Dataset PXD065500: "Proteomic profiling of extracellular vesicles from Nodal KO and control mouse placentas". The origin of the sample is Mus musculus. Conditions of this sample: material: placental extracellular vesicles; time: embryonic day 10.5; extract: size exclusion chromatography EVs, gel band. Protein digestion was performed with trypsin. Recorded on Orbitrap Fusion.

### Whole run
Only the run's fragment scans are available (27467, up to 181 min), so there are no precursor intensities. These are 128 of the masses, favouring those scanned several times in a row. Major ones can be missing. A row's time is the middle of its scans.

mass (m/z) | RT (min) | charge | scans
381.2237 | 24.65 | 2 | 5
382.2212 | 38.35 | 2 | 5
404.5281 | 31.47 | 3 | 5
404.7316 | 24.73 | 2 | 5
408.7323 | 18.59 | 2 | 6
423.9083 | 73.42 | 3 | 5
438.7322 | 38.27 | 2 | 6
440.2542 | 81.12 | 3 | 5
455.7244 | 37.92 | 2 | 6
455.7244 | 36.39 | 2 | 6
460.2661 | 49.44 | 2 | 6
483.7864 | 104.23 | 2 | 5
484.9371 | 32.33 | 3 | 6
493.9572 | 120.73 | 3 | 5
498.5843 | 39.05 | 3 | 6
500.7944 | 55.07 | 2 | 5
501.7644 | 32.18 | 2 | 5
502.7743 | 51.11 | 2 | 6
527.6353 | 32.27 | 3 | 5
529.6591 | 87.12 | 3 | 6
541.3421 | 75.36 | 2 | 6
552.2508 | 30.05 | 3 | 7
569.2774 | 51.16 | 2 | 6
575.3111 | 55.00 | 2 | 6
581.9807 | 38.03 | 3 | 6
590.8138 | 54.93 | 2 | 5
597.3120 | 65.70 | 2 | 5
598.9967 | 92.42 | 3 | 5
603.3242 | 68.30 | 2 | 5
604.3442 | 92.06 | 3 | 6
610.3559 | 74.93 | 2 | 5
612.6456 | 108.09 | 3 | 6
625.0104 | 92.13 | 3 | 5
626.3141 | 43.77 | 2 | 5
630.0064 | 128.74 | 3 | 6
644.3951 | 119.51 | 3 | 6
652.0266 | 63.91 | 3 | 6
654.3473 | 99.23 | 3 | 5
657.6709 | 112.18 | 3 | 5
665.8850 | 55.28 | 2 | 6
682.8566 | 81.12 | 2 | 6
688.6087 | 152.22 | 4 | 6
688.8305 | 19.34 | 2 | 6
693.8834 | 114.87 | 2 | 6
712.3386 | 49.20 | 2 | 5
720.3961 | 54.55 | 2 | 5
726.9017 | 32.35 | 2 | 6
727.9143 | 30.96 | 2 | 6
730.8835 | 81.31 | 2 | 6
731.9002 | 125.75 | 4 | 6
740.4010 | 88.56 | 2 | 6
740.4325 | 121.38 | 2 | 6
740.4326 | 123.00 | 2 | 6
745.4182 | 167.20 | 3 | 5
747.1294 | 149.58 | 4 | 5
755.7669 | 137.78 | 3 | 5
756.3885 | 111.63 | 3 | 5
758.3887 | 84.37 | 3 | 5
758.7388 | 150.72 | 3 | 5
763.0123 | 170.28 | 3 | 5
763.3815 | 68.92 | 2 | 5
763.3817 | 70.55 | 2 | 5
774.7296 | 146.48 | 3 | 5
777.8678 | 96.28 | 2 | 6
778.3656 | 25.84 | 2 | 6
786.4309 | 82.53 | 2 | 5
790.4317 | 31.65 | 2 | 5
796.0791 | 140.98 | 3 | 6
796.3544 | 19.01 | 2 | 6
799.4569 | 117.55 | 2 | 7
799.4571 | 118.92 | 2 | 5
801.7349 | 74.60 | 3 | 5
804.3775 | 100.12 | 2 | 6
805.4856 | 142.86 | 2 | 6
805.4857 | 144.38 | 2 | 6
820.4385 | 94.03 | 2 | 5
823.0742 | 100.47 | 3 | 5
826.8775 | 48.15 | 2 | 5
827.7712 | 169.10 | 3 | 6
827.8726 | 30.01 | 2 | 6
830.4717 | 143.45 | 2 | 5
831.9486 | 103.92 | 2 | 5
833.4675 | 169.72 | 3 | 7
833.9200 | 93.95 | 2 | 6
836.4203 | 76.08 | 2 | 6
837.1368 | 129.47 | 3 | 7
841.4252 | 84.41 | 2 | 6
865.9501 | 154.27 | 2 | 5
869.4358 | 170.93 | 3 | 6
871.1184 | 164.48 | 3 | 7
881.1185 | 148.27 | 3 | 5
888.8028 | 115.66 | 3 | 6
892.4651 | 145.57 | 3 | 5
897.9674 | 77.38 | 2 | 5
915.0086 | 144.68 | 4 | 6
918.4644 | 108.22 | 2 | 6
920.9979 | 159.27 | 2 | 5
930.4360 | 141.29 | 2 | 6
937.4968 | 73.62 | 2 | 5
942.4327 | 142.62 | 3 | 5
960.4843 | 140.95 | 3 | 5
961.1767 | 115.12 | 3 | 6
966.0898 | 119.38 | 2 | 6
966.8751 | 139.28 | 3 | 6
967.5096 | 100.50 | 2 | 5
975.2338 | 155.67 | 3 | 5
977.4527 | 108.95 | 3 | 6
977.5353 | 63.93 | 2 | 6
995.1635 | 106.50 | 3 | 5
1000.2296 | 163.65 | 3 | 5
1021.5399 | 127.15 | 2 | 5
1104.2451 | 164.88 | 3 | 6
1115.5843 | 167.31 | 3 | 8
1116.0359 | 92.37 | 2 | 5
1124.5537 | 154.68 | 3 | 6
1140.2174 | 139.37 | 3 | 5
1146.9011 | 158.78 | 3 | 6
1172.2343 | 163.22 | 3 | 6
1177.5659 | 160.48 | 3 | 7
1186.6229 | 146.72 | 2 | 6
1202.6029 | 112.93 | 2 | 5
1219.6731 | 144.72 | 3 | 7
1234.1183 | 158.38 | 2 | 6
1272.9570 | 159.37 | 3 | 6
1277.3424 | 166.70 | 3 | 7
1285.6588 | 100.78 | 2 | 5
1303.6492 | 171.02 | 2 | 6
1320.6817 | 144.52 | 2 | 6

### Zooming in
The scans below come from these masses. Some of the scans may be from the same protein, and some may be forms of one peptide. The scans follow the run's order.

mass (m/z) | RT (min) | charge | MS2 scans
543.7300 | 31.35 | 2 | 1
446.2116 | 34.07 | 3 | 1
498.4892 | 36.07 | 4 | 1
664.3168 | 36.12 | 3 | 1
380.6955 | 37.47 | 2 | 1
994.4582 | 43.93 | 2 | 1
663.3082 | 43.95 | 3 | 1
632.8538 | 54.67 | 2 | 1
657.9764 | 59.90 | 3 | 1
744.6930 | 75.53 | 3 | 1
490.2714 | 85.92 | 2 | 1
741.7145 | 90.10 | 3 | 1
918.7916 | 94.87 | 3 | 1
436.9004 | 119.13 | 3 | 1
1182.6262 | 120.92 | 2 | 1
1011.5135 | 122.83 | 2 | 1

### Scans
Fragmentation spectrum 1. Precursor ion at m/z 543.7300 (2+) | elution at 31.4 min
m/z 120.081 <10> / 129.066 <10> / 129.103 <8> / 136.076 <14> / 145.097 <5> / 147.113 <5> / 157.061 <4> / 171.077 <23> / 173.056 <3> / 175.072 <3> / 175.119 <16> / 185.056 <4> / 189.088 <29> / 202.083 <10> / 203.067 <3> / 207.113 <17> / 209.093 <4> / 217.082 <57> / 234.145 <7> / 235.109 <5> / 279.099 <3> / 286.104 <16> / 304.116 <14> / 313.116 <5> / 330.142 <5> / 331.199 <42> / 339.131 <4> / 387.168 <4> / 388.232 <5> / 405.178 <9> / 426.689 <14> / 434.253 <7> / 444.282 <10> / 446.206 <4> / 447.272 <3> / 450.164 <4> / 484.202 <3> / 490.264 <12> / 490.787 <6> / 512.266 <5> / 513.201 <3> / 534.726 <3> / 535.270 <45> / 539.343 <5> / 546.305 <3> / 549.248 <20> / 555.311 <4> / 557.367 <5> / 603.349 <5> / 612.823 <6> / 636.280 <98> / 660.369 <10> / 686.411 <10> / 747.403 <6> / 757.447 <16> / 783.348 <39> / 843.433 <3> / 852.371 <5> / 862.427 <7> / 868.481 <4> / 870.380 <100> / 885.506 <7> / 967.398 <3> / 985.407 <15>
Leading candidate: TDSFSC[+58.0055]NVR (high, 90%)
Source protein: Ighg protein (Ighg, Q8R3H6)
Matched peaks: 175.119 [y1] | 388.232 [y3] | 549.248 [y4] | 636.280 [y5] | 783.348 [y6] | 870.380 [y7] | 985.407 [y8] | 217.082 [b2] | 304.116 [b3] | 852.371 [y7-H2O] | 426.689 [y7-H2O++] | 967.398 [y8-H2O] | 484.202 [y8-H2O++] | 286.104 [b3-H2O] | 189.088 [a2] | 534.726 [precursor-H2O++] | 175.072 [int. DS-CO] | 185.056 [int. DS-H2O] | 203.067 [int. DS] | 207.113 [int. SF-CO] | 235.109 [int. SF] | 120.081 [immonium F]
Further peaks fit a co-eluting peptide: SNQAELLPSK [z=2] - 147.113 [y1] | 202.083 [b2] | 234.145 [y2] | 330.142 [b3] | 331.199 [y3] | 444.282 [y4] | 557.367 [y5] | 686.411 [y6] | 757.447 [y7] | 885.506 [y8]

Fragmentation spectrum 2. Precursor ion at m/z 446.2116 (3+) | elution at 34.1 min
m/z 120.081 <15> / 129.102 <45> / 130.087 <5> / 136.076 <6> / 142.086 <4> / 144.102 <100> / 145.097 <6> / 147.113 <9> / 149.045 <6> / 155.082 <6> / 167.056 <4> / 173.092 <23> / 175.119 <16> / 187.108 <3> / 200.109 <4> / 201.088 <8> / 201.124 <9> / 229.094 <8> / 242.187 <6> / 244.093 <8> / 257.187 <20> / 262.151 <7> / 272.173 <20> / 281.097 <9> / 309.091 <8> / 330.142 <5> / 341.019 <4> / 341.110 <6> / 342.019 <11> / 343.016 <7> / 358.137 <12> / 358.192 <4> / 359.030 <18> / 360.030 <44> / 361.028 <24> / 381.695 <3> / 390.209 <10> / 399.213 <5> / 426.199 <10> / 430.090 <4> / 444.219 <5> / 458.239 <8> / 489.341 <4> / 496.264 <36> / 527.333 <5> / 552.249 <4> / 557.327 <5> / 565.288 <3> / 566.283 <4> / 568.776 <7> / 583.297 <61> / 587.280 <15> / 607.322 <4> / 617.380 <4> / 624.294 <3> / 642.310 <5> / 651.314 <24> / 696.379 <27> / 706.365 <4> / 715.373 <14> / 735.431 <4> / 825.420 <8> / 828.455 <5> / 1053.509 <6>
Leading candidate: AEC[+58.0055]FIKEGEPR (high, 90%)
Source protein: DnaJ homolog subfamily C member 3 (Dnajc3, Q91YW3)
Matched peaks: 175.119 [y1] | 272.173 [y2] | 458.239 [y4] | 587.280 [y5] | 715.373 [y6] | 358.192 [y6++] | 828.455 [y7] | 568.776 [y9++] | 201.088 [b2] | 624.294 [y10-H2O++] | 173.092 [a2] | 120.081 [immonium F]

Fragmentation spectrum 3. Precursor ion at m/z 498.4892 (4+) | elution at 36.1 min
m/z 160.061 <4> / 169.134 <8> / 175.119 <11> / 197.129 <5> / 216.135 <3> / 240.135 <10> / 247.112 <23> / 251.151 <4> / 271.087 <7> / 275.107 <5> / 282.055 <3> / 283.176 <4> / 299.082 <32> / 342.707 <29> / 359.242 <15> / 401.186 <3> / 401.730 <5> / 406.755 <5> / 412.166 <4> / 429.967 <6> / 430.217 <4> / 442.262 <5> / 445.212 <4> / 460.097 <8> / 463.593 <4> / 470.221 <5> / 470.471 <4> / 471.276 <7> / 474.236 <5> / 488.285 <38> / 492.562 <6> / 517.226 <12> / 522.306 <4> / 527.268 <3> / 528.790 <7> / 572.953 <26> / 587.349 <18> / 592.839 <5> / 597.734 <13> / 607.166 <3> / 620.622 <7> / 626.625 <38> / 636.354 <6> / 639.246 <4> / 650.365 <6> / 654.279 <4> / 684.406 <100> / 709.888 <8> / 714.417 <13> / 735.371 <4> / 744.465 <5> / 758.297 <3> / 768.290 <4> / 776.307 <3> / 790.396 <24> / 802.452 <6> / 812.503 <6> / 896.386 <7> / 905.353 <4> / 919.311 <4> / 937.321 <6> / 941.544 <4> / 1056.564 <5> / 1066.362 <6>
Leading candidate: IC[+58.0055]HC[+58.0055]FSKDEKPVEAIR (high, 90%)
Source protein: DnaJ homolog subfamily C member 3 (Dnajc3, Q91YW3)
Matched peaks: 175.119 [y1] | 359.242 [y3] | 488.285 [y4] | 587.349 [y5] | 684.406 [y6] | 342.707 [y6++] | 812.503 [y7] | 406.755 [y7++] | 941.544 [y8] | 471.276 [y8++] | 1056.564 [y9] | 528.790 [y9++] | 592.839 [y10++] | 636.354 [y11++] | 709.888 [y12++] | 790.396 [y13++] | 527.268 [y13+++] | 572.953 [y14+++] | 429.967 [y14++++] | 626.625 [y15+++] | 470.221 [y15++++] | 275.107 [b2] | 412.166 [b3] | 654.279 [b10++] | 247.112 [a2] | 169.134 [int. PV-CO] | 197.129 [int. PV] | 216.135 [int. SK] | 271.087 [int. C[+58.0055]H-CO] | 299.082 [int. C[+58.0055]H] | 460.097 [int. C[+58.0055]HC[+58.0055]] | 607.166 [int. C[+58.0055]HC[+58.0055]F] | 430.217 [y14++++ iso1] | 470.471 [y15++++ iso1]

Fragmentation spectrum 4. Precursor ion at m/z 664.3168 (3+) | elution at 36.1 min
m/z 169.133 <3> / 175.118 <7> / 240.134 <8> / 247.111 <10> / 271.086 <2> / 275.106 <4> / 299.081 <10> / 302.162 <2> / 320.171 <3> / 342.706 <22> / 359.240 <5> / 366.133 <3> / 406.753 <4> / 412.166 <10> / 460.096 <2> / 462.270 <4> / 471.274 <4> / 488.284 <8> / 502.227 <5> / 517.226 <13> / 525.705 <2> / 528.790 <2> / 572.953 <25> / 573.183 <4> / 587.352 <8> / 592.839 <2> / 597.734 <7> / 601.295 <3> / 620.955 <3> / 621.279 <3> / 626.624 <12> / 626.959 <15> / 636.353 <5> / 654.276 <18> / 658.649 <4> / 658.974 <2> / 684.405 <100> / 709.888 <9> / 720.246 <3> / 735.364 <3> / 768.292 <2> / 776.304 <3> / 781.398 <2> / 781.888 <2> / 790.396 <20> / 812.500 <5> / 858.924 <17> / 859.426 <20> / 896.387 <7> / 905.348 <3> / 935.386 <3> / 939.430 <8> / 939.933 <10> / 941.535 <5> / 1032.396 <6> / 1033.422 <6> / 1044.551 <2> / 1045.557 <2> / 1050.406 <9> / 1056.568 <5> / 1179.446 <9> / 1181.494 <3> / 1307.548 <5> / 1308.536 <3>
The same neutral mass as scan 3, at another charge and at about the same time. Shared peaks include that scan's y9, y9++, y10++, y11++, y12++, y13++, y14+++ and y15+++.
Leading candidate: IC[+58.0055]HC[+58.0055]FSKDEKPVEAIR (high, 90%)
Source protein: DnaJ homolog subfamily C member 3 (Dnajc3, Q91YW3)
Matched peaks: 175.118 [y1] | 359.240 [y3] | 488.284 [y4] | 587.352 [y5] | 684.405 [y6] | 342.706 [y6++] | 812.500 [y7] | 406.753 [y7++] | 941.535 [y8] | 471.274 [y8++] | 1056.568 [y9] | 528.790 [y9++] | 592.839 [y10++] | 636.353 [y11++] | 709.888 [y12++] | 790.396 [y13++] | 858.924 [y14++] | 572.953 [y14+++] | 939.430 [y15++] | 626.624 [y15+++] | 275.106 [b2] | 412.166 [b3] | 573.183 [b4] | 720.246 [b5] | 935.386 [b7] | 1050.406 [b8] | 525.705 [b8++] | 1179.446 [b9] | 1307.548 [b10] | 654.276 [b10++] | 462.270 [y8-H2O++] | 781.398 [y13-H2O++] | 781.888 [y13-NH3++] | 1032.396 [b8-H2O] | 247.111 [a2] | 658.649 [precursor-NH3+++] | 271.086 [int. C[+58.0055]H-CO] | 299.081 [int. C[+58.0055]H] | 460.096 [int. C[+58.0055]HC[+58.0055]] | 626.959 [y15+++ iso1] | 658.974 [precursor-NH3+++ iso1] | 859.426 [y14++ iso1] | 939.933 [y15++ iso1] | 1308.536 [b10 iso1]

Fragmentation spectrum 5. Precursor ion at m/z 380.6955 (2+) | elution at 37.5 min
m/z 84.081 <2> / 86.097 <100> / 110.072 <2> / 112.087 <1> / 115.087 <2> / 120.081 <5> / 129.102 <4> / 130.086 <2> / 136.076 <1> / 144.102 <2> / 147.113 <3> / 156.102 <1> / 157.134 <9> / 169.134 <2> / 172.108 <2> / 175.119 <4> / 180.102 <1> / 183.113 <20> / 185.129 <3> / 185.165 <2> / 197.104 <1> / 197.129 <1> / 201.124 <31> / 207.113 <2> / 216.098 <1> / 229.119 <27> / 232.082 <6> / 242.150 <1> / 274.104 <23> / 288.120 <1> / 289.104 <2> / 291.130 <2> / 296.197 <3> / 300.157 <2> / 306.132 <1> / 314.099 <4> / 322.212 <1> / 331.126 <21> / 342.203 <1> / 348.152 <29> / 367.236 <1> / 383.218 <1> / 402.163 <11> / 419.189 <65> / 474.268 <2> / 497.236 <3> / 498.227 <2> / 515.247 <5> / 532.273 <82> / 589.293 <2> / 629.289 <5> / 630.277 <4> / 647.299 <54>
Leading candidate: EVANEAK (low, 60%) or LDSNPSK (very low, 15%)
Different peptides fit this precursor.
Matched peaks, taking the likeliest candidate: 147.113 [y1] | 532.273 [y5] | 229.119 [b2] | 300.157 [b3] | 129.102 [y1-H2O] | 130.086 [y1-NH3] | 515.247 [y5-NH3] | 201.124 [a2] | 84.081 [immonium K-NH3]

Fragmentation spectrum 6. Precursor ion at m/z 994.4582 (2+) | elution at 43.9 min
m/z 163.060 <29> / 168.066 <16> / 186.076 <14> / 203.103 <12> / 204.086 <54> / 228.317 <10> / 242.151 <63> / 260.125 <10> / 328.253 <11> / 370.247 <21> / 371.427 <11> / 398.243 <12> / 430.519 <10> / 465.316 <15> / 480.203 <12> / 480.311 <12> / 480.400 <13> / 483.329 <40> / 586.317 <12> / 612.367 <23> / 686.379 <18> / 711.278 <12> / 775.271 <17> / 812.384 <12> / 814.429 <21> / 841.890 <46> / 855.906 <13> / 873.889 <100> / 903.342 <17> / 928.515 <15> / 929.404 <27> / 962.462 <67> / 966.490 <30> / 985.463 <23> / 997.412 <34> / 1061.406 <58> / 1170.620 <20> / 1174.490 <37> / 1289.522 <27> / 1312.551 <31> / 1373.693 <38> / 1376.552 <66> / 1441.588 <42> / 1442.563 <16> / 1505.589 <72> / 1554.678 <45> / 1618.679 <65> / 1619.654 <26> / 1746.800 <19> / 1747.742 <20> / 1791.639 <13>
Leading candidate: IQKLESDISAQM[+15.9949]EYC[+58.0055]R (high, 90%)
Source protein: Fibrinogen beta chain (Fgb, Q8K0E8)
Matched peaks: 775.271 [y5] | 903.342 [y6] | 1061.406 [y8] | 1174.490 [y9] | 1289.522 [y10] | 1376.552 [y11] | 1505.589 [y12] | 1618.679 [y13] | 873.889 [y14++] | 242.151 [b2] | 370.247 [b3] | 483.329 [b4] | 612.367 [b5] | 814.429 [b7] | 711.278 [y5-CH4SO] | 997.412 [y8-CH4SO] | 1312.551 [y11-CH4SO] | 1441.588 [y12-CH4SO] | 1554.678 [y13-CH4SO] | 841.890 [y14-CH4SO++] | 929.404 [y15-NH3++] | 465.316 [b4-H2O] | 962.462 [precursor-CH4SO++] | 985.463 [precursor-H2O++]

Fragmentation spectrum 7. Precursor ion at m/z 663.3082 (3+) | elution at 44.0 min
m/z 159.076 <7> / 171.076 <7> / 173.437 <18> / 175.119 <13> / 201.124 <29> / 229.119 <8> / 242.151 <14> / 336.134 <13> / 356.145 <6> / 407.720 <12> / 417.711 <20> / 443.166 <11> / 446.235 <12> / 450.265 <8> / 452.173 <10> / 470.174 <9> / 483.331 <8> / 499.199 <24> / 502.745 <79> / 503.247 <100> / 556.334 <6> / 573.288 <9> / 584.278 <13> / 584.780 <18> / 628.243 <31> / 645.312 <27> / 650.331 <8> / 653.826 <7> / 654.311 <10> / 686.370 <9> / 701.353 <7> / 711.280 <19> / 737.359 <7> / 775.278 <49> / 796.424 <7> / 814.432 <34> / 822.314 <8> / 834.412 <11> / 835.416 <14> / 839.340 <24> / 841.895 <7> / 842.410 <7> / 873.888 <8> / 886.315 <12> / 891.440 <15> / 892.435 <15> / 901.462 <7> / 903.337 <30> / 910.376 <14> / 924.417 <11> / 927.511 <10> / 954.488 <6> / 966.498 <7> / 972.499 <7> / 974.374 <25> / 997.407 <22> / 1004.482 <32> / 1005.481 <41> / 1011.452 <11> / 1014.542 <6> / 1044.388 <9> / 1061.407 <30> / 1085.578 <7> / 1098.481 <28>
Same neutral mass as scan 6, in a different charge state and at about the same time. Shared peaks include scan 6's b2, b4, b7, y5, y6, y8 and y14++.
Leading candidate: IQKLESDISAQM[+15.9949]EYC[+58.0055]R (high, 90%)
Source protein: Fibrinogen beta chain (Fgb, Q8K0E8)
Matched peaks: 175.119 [y1] | 336.134 [y2] | 499.199 [y3] | 628.243 [y4] | 775.278 [y5] | 903.337 [y6] | 452.173 [y6++] | 974.374 [y7] | 1061.407 [y8] | 873.888 [y14++] | 242.151 [b2] | 483.331 [b4] | 814.432 [b7] | 407.720 [b7++] | 927.511 [b8] | 1014.542 [b9] | 1085.578 [b10] | 711.280 [y5-CH4SO] | 839.340 [y6-CH4SO] | 886.315 [y6-NH3] | 443.166 [y6-H2O++] | 910.376 [y7-CH4SO] | 997.407 [y8-CH4SO] | 1044.388 [y8-NH3] | 841.895 [y14-CH4SO++] | 796.424 [b7-H2O] | 842.410 [y14-CH4SO++ iso1]

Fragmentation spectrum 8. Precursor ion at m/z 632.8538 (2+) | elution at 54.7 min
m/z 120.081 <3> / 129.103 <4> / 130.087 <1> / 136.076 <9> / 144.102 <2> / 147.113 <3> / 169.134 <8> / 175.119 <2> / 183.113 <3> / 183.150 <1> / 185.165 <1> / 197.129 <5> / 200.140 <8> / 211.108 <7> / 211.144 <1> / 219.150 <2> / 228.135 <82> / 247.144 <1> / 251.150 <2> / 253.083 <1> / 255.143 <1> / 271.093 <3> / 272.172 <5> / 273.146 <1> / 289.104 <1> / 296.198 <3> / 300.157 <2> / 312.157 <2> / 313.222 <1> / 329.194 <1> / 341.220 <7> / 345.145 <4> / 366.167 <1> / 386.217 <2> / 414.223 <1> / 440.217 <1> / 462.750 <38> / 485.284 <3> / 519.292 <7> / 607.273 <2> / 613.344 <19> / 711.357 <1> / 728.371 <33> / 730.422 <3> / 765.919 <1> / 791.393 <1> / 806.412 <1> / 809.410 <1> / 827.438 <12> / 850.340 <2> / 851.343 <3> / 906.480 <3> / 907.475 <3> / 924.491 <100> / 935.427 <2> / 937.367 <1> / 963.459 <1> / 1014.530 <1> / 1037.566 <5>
Leading candidate: NIIHVVGGNDVK (low, 55%)
Source protein: Protein mono-ADP-ribosyltransferase PARP14 (Parp14, Q2EMV9), if the peptide is right
Matched peaks: 147.113 [y1] | 924.491 [y9] | 462.750 [y9++] | 1037.566 [y10] | 519.292 [y10++] | 228.135 [b2] | 341.220 [b3] | 129.103 [y1-H2O] | 130.087 [y1-NH3] | 906.480 [y9-H2O] | 211.108 [b2-NH3] | 200.140 [a2] | 313.222 [a3] | 251.150 [int. IH] | 907.475 [y9-H2O iso1]

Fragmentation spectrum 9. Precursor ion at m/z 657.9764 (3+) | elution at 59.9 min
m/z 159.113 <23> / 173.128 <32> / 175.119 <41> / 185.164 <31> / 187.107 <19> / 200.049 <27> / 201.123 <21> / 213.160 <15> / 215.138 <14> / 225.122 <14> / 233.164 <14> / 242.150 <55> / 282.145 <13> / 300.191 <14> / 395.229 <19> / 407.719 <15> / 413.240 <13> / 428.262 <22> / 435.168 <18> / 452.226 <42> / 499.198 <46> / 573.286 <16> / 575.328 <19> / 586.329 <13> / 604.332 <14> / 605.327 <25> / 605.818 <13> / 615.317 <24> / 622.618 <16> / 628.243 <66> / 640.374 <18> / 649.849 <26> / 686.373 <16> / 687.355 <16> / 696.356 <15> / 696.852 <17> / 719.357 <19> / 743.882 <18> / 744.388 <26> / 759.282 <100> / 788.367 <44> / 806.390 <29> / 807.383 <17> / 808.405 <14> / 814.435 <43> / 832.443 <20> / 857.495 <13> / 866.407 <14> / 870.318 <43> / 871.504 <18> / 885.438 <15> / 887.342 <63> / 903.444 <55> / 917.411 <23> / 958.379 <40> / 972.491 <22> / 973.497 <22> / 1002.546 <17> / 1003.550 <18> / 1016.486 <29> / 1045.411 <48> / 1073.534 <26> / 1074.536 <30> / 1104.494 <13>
Against scan 6, this peptide measures about 15.99 Da lighter. The peaks in common include that scan's b2 and b7. Moved by the same mass: that scan's y5 to 759.282, y6 to 887.342, y8 to 1045.411.
Leading candidate: IQKLESDISAQMEYC[+58.0055]R (high, 90%)
Source protein: Fibrinogen beta chain (Fgb, Q8K0E8)
Matched peaks: 175.119 [y1] | 499.198 [y3] | 628.243 [y4] | 759.282 [y5] | 887.342 [y6] | 958.379 [y7] | 1045.411 [y8] | 242.150 [b2] | 814.435 [b7] | 407.719 [b7++] | 870.318 [y6-NH3] | 435.168 [y6-H2O++] | 225.122 [b2-NH3] | 233.164 [b4-H2O++]

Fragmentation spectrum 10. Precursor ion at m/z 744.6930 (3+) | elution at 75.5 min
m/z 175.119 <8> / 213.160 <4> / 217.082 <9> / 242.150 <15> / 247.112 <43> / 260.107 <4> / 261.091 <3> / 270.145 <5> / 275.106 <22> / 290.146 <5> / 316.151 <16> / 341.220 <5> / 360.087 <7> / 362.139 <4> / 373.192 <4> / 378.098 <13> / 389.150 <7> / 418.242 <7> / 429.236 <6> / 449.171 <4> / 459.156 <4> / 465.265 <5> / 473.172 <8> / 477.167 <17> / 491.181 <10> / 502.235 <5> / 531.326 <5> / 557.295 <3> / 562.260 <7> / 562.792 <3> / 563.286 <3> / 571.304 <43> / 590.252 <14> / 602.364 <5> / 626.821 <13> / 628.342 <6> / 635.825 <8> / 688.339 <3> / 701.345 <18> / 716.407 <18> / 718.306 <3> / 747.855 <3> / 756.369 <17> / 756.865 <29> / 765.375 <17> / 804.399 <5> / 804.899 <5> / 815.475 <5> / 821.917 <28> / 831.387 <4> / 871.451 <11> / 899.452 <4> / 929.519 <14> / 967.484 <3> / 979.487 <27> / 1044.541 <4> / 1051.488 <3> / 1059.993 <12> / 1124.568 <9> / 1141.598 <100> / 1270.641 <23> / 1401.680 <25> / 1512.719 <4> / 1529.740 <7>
Leading candidate: IC[+58.0055]SEVLQMEPDNVNALKDR (high, 90%)
Source protein: DnaJ homolog subfamily C member 3 (Dnajc3, Q91YW3)
Matched peaks: 175.119 [y1] | 290.146 [y2] | 418.242 [y3] | 531.326 [y4] | 602.364 [y5] | 716.407 [y6] | 815.475 [y7] | 929.519 [y8] | 465.265 [y8++] | 1044.541 [y9] | 1141.598 [y10] | 571.304 [y10++] | 1270.641 [y11] | 635.825 [y11++] | 1401.680 [y12] | 701.345 [y12++] | 1529.740 [y13] | 765.375 [y13++] | 821.917 [y14++] | 871.451 [y15++] | 979.487 [y17++] | 1059.993 [y18++] | 275.106 [b2] | 362.139 [b3] | 491.181 [b4] | 590.252 [b5] | 831.387 [b7] | 1124.568 [y10-NH3] | 562.792 [y10-NH3++] | 626.821 [y11-H2O++] | 1512.719 [y13-NH3] | 756.369 [y13-H2O++] | 756.865 [y13-NH3++] | 1051.488 [y18-NH3++] | 473.172 [b4-H2O] | 247.112 [a2] | 562.260 [a5] | 213.160 [int. VL] | 217.082 [int. SE] | 242.150 [int. LQ] | 260.107 [int. QM] | 261.091 [int. ME] | 316.151 [int. SEV] | 341.220 [int. VLQ] | 360.087 [int. C[+58.0055]SE-H2O] | 373.192 [int. LQM] | 378.098 [int. C[+58.0055]SE] | 389.150 [int. QME] | 429.236 [int. SEVL] | 477.167 [int. C[+58.0055]SEV] | 502.235 [int. LQME] | 563.286 [y10-NH3++ iso1]

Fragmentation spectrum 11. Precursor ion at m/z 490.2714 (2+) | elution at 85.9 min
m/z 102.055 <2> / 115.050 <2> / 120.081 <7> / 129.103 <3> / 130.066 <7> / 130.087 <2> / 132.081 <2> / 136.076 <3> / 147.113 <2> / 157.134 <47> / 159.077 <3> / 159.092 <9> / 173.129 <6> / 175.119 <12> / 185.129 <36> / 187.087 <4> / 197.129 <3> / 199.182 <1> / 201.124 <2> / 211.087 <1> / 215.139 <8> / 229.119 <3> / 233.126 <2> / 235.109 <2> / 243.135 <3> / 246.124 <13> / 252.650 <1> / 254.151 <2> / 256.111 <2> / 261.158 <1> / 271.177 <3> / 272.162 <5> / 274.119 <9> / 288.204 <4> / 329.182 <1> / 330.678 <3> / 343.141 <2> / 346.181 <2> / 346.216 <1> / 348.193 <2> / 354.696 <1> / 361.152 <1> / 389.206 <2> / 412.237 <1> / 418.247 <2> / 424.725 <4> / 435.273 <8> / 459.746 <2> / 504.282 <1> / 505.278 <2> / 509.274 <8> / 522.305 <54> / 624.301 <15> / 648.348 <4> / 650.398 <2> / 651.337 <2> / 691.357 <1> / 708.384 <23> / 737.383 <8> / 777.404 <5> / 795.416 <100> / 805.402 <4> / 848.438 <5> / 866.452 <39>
Leading candidate: LASWSFLR (very high, 99%)
Source protein: Glucoside xylosyltransferase 1 (Gxylt1, Q3UHH8)
Matched peaks: 175.119 [y1] | 288.204 [y2] | 435.273 [y3] | 522.305 [y4] | 708.384 [y5] | 354.696 [y5++] | 795.416 [y6] | 866.452 [y7] | 185.129 [b2] | 272.162 [b3] | 271.177 [y2-NH3] | 418.247 [y3-NH3] | 505.278 [y4-NH3] | 252.650 [y4-H2O++] | 691.357 [y5-NH3] | 346.181 [y5-NH3++] | 777.404 [y6-H2O] | 389.206 [y6-H2O++] | 848.438 [y7-H2O] | 424.725 [y7-H2O++] | 254.151 [b3-H2O] | 157.134 [a2] | 159.077 [int. AS] | 235.109 [int. SF] | 246.124 [int. SW-CO] | 256.111 [int. SW-H2O] | 261.158 [int. FL] | 274.119 [int. SW] | 343.141 [int. SWS-H2O] | 348.193 [int. SFL] | 361.152 [int. SWS] | 120.081 [immonium F] | 159.092 [immonium W]

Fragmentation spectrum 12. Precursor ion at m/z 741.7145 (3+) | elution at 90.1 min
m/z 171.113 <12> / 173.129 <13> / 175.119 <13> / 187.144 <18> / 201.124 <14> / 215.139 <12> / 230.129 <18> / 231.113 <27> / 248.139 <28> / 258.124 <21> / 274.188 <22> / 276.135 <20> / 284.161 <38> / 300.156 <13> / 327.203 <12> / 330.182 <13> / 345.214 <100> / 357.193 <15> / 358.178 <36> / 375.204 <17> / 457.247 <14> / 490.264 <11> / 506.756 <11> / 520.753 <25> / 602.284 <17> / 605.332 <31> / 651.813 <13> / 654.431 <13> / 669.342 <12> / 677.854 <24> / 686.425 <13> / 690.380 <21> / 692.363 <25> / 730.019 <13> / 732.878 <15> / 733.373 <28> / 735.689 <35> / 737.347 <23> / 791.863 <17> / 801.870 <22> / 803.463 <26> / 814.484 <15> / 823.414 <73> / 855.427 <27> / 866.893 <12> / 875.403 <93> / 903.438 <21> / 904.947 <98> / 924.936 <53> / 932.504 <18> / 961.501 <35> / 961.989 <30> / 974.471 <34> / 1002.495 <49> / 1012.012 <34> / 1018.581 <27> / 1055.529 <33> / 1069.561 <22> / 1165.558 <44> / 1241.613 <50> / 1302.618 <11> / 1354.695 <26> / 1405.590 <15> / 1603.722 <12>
Leading candidate: ISTLYYQLGDHELSLSEVR (very high, 99%)
Source protein: DnaJ homolog subfamily C member 3 (Dnajc3, Q91YW3)
Matched peaks: 175.119 [y1] | 274.188 [y2] | 490.264 [y4] | 690.380 [y6] | 803.463 [y7] | 932.504 [y8] | 1069.561 [y9] | 1241.613 [y11] | 1354.695 [y12] | 677.854 [y12++] | 823.414 [y14++] | 904.947 [y15++] | 1012.012 [y17++] | 1055.529 [y18++] | 201.124 [b2] | 669.342 [y12-NH3++] | 732.878 [y13-H2O++] | 733.373 [y13-NH3++] | 284.161 [b3-H2O] | 173.129 [a2] | 171.113 [int. LG] | 187.144 [int. TL-CO] | 215.139 [int. TL]
Further peaks fit a co-eluting peptide: QFVVFEGNHYFYSPYPTK [z=3] - 276.135 [b2] | 345.214 [y3] | 375.204 [b3] | 605.332 [y5] | 692.363 [y6] | 855.427 [y7] | 1002.495 [y8] | 1165.558 [y9] | 1302.618 [y10]

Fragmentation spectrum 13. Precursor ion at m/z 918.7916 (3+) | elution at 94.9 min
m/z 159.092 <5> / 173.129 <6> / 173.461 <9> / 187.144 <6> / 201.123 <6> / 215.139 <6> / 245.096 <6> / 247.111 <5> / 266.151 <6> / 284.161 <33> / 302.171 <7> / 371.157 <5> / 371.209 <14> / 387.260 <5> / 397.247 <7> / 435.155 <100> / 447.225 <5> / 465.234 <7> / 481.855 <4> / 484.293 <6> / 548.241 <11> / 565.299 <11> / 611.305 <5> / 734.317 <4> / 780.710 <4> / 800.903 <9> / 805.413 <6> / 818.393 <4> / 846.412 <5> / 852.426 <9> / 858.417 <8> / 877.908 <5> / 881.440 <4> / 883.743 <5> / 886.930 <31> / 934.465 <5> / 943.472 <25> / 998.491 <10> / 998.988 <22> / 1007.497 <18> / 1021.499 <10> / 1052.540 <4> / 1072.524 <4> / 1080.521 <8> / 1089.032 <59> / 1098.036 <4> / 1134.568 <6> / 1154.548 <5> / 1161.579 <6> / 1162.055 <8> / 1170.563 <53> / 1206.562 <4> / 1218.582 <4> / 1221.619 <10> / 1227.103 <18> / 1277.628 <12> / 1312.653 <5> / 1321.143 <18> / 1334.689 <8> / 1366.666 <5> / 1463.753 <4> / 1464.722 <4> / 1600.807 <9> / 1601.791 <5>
Against scan 12, this peptide measures about 531.23 Da heavier. Shared peaks include that scan's b2. Shifted by that mass: scan 12's y4 to 1021.499 (y8 here), y6 to 1221.619 (y10 here), y7 to 1334.689 (y11 here), y8 to 1463.753 (y12 here), y9 to 1600.807 (y13 here).
Leading candidate: ISTLYYQLGDHELSLSEVREC[+58.0055]LK (high, 90%)
Source protein: DnaJ homolog subfamily C member 3 (Dnajc3, Q91YW3)
Matched peaks: 934.465 [y7] | 1021.499 [y8] | 1221.619 [y10] | 611.305 [y10++] | 1334.689 [y11] | 1463.753 [y12] | 1600.807 [y13] | 800.903 [y13++] | 858.417 [y14++] | 886.930 [y15++] | 943.472 [y16++] | 1007.497 [y17++] | 1089.032 [y18++] | 1170.563 [y19++] | 1227.103 [y20++] | 818.393 [y20+++] | 1277.628 [y21++] | 1321.143 [y22++] | 201.123 [b2] | 302.171 [b3] | 998.491 [y17-H2O++] | 998.988 [y17-NH3++] | 1080.521 [y18-NH3++] | 1162.055 [y19-NH3++] | 1218.582 [y20-NH3++] | 284.161 [b3-H2O] | 397.247 [b4-H2O] | 173.129 [a2] | 187.144 [int. TL-CO] | 215.139 [int. TL] | 465.234 [int. STLY] | 1601.791 [y13 iso1]

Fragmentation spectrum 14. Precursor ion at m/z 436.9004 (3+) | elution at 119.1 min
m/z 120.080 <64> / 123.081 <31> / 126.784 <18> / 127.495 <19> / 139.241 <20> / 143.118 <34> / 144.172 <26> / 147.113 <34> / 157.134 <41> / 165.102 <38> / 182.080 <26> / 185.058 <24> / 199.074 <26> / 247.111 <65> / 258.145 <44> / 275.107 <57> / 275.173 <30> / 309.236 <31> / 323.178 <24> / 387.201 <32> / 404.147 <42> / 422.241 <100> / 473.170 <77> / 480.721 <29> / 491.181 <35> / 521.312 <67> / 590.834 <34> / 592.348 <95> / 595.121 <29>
Leading candidate: C[+58.0055]IESLIAVFQK (high, 90%)
Source protein: Protein S100-A11 (S100a11, P50543)
Matched peaks: 147.113 [y1] | 275.173 [y2] | 422.241 [y3] | 521.312 [y4] | 592.348 [y5] | 275.107 [b2] | 404.147 [b3] | 491.181 [b4] | 258.145 [y2-NH3] | 473.170 [b4-H2O] | 247.111 [a2] | 120.080 [immonium F]

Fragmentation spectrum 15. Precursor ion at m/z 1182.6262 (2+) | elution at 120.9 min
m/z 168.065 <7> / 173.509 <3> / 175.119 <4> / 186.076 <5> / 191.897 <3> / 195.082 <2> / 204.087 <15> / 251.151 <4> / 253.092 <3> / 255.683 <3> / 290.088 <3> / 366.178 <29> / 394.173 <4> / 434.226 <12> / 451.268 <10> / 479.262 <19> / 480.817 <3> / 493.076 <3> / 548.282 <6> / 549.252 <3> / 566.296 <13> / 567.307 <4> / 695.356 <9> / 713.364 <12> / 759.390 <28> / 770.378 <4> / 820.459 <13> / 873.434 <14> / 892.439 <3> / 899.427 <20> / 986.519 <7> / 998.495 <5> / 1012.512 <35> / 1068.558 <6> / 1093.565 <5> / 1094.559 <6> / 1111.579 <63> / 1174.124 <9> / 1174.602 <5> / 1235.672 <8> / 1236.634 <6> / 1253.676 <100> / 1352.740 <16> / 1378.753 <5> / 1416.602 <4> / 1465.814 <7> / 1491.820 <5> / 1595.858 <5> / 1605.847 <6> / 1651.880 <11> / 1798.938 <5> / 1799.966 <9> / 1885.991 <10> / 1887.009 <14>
Leading candidate: IDHLSFGELVPGIINPLDGTEK (very high, 99%)
Source protein: Endoplasmic reticulum-Golgi intermediate compartment protein 2 (Ergic2, Q9CR89)
Matched peaks: 434.226 [y4] | 549.252 [y5] | 759.390 [y7] | 873.434 [y8] | 986.519 [y9] | 1253.676 [y12] | 1352.740 [y13] | 1465.814 [y14] | 1651.880 [y16] | 1798.938 [y17] | 1885.991 [y18] | 1068.558 [y20++] | 366.178 [b3] | 479.262 [b4] | 566.296 [b5] | 713.364 [b6] | 770.378 [b7] | 899.427 [b8] | 1012.512 [b9] | 1111.579 [b10] | 1378.753 [b13] | 1491.820 [b14] | 1605.847 [b15] | 1235.672 [y12-H2O] | 1236.634 [y12-NH3] | 548.282 [b5-H2O] | 695.356 [b6-H2O] | 1093.565 [b10-H2O] | 451.268 [a4] | 1174.124 [precursor-NH3++] | 251.151 [int. HL] | 253.092 [int. DH] | 567.307 [b5 iso1] | 1094.559 [b10-H2O iso1] | 1799.966 [y17 iso1] | 1887.009 [y18 iso1]

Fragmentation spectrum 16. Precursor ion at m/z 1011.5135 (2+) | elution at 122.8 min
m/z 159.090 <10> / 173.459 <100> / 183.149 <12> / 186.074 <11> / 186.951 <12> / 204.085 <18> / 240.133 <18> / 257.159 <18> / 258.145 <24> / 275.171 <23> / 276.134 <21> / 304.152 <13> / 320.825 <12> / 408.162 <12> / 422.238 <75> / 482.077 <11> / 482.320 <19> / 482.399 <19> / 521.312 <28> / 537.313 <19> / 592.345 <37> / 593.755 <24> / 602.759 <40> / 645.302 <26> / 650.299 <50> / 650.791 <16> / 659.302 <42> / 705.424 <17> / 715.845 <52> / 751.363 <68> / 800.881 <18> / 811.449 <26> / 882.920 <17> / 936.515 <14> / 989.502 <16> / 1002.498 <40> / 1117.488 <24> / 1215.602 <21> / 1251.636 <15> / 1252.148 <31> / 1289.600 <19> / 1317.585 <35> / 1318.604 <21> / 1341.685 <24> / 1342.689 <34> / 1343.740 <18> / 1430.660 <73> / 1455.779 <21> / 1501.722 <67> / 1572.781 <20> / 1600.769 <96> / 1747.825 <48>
Against scan 14, this peptide measures about 713.33 Da heavier. Shared peaks include scan 14's y2, y3, y4 and y5. Moved by the same mass: scan 14's b3 to 1117.488 (b9 here).
Leading candidate: PTETERC[+58.0055]IESLIAVFQK (high, 90%)
Source protein: Protein S100-A11 (S100a11, P50543)
Matched peaks: 275.171 [y2] | 422.238 [y3] | 521.312 [y4] | 592.345 [y5] | 705.424 [y6] | 1117.488 [b9] | 602.759 [b10++] | 1317.585 [b11] | 659.302 [b11++] | 1430.660 [b12] | 715.845 [b12++] | 1501.722 [b13] | 751.363 [b13++] | 1600.769 [b14] | 800.881 [b14++] | 1747.825 [b15] | 257.159 [y2-H2O] | 258.145 [y2-NH3] | 593.755 [b10-H2O++] | 650.299 [b11-H2O++] | 650.791 [b11-NH3++] | 1289.600 [a11] | 1572.781 [a14] | 1002.498 [precursor-H2O++] | 276.134 [int. FQ] | 1318.604 [b11 iso1]

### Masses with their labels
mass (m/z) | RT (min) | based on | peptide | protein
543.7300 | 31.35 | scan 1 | TDSFSC[+58.0055]NVR | Ighg
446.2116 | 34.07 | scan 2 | AEC[+58.0055]FIKEGEPR | Dnajc3
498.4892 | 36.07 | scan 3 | IC[+58.0055]HC[+58.0055]FSKDEKPVEAIR | Dnajc3
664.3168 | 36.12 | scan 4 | IC[+58.0055]HC[+58.0055]FSKDEKPVEAIR | Dnajc3
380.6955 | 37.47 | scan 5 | EVANEAK (uncertain) | -
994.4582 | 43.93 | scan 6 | IQKLESDISAQM[+15.9949]EYC[+58.0055]R | Fgb
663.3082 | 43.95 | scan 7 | IQKLESDISAQM[+15.9949]EYC[+58.0055]R | Fgb
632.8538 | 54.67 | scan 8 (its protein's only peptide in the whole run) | NIIHVVGGNDVK (uncertain) | Parp14, if the peptide is right (rests on one peptide)
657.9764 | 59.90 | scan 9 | IQKLESDISAQMEYC[+58.0055]R | Fgb
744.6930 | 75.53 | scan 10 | IC[+58.0055]SEVLQMEPDNVNALKDR | Dnajc3
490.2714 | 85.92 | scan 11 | LASWSFLR | Gxylt1
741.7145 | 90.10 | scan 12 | ISTLYYQLGDHELSLSEVR | Dnajc3
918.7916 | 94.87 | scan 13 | ISTLYYQLGDHELSLSEVREC[+58.0055]LK | Dnajc3
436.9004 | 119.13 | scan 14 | C[+58.0055]IESLIAVFQK | S100a11
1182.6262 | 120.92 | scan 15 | IDHLSFGELVPGIINPLDGTEK | Ergic2
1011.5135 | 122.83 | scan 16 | PTETERC[+58.0055]IESLIAVFQK | S100a11

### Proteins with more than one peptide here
- Scans 2, 3, 4, 10, 12 and 13: 5 peptides of DnaJ homolog subfamily C member 3 (Dnajc3, Q91YW3). These scans cover residues 195-205, 228-250 and 312-346 of its 504 residues.
- Scans 14 and 16: 2 peptides of Protein S100-A11 (S100a11, P50543). These scans cover residues 2-18 of its 98 residues.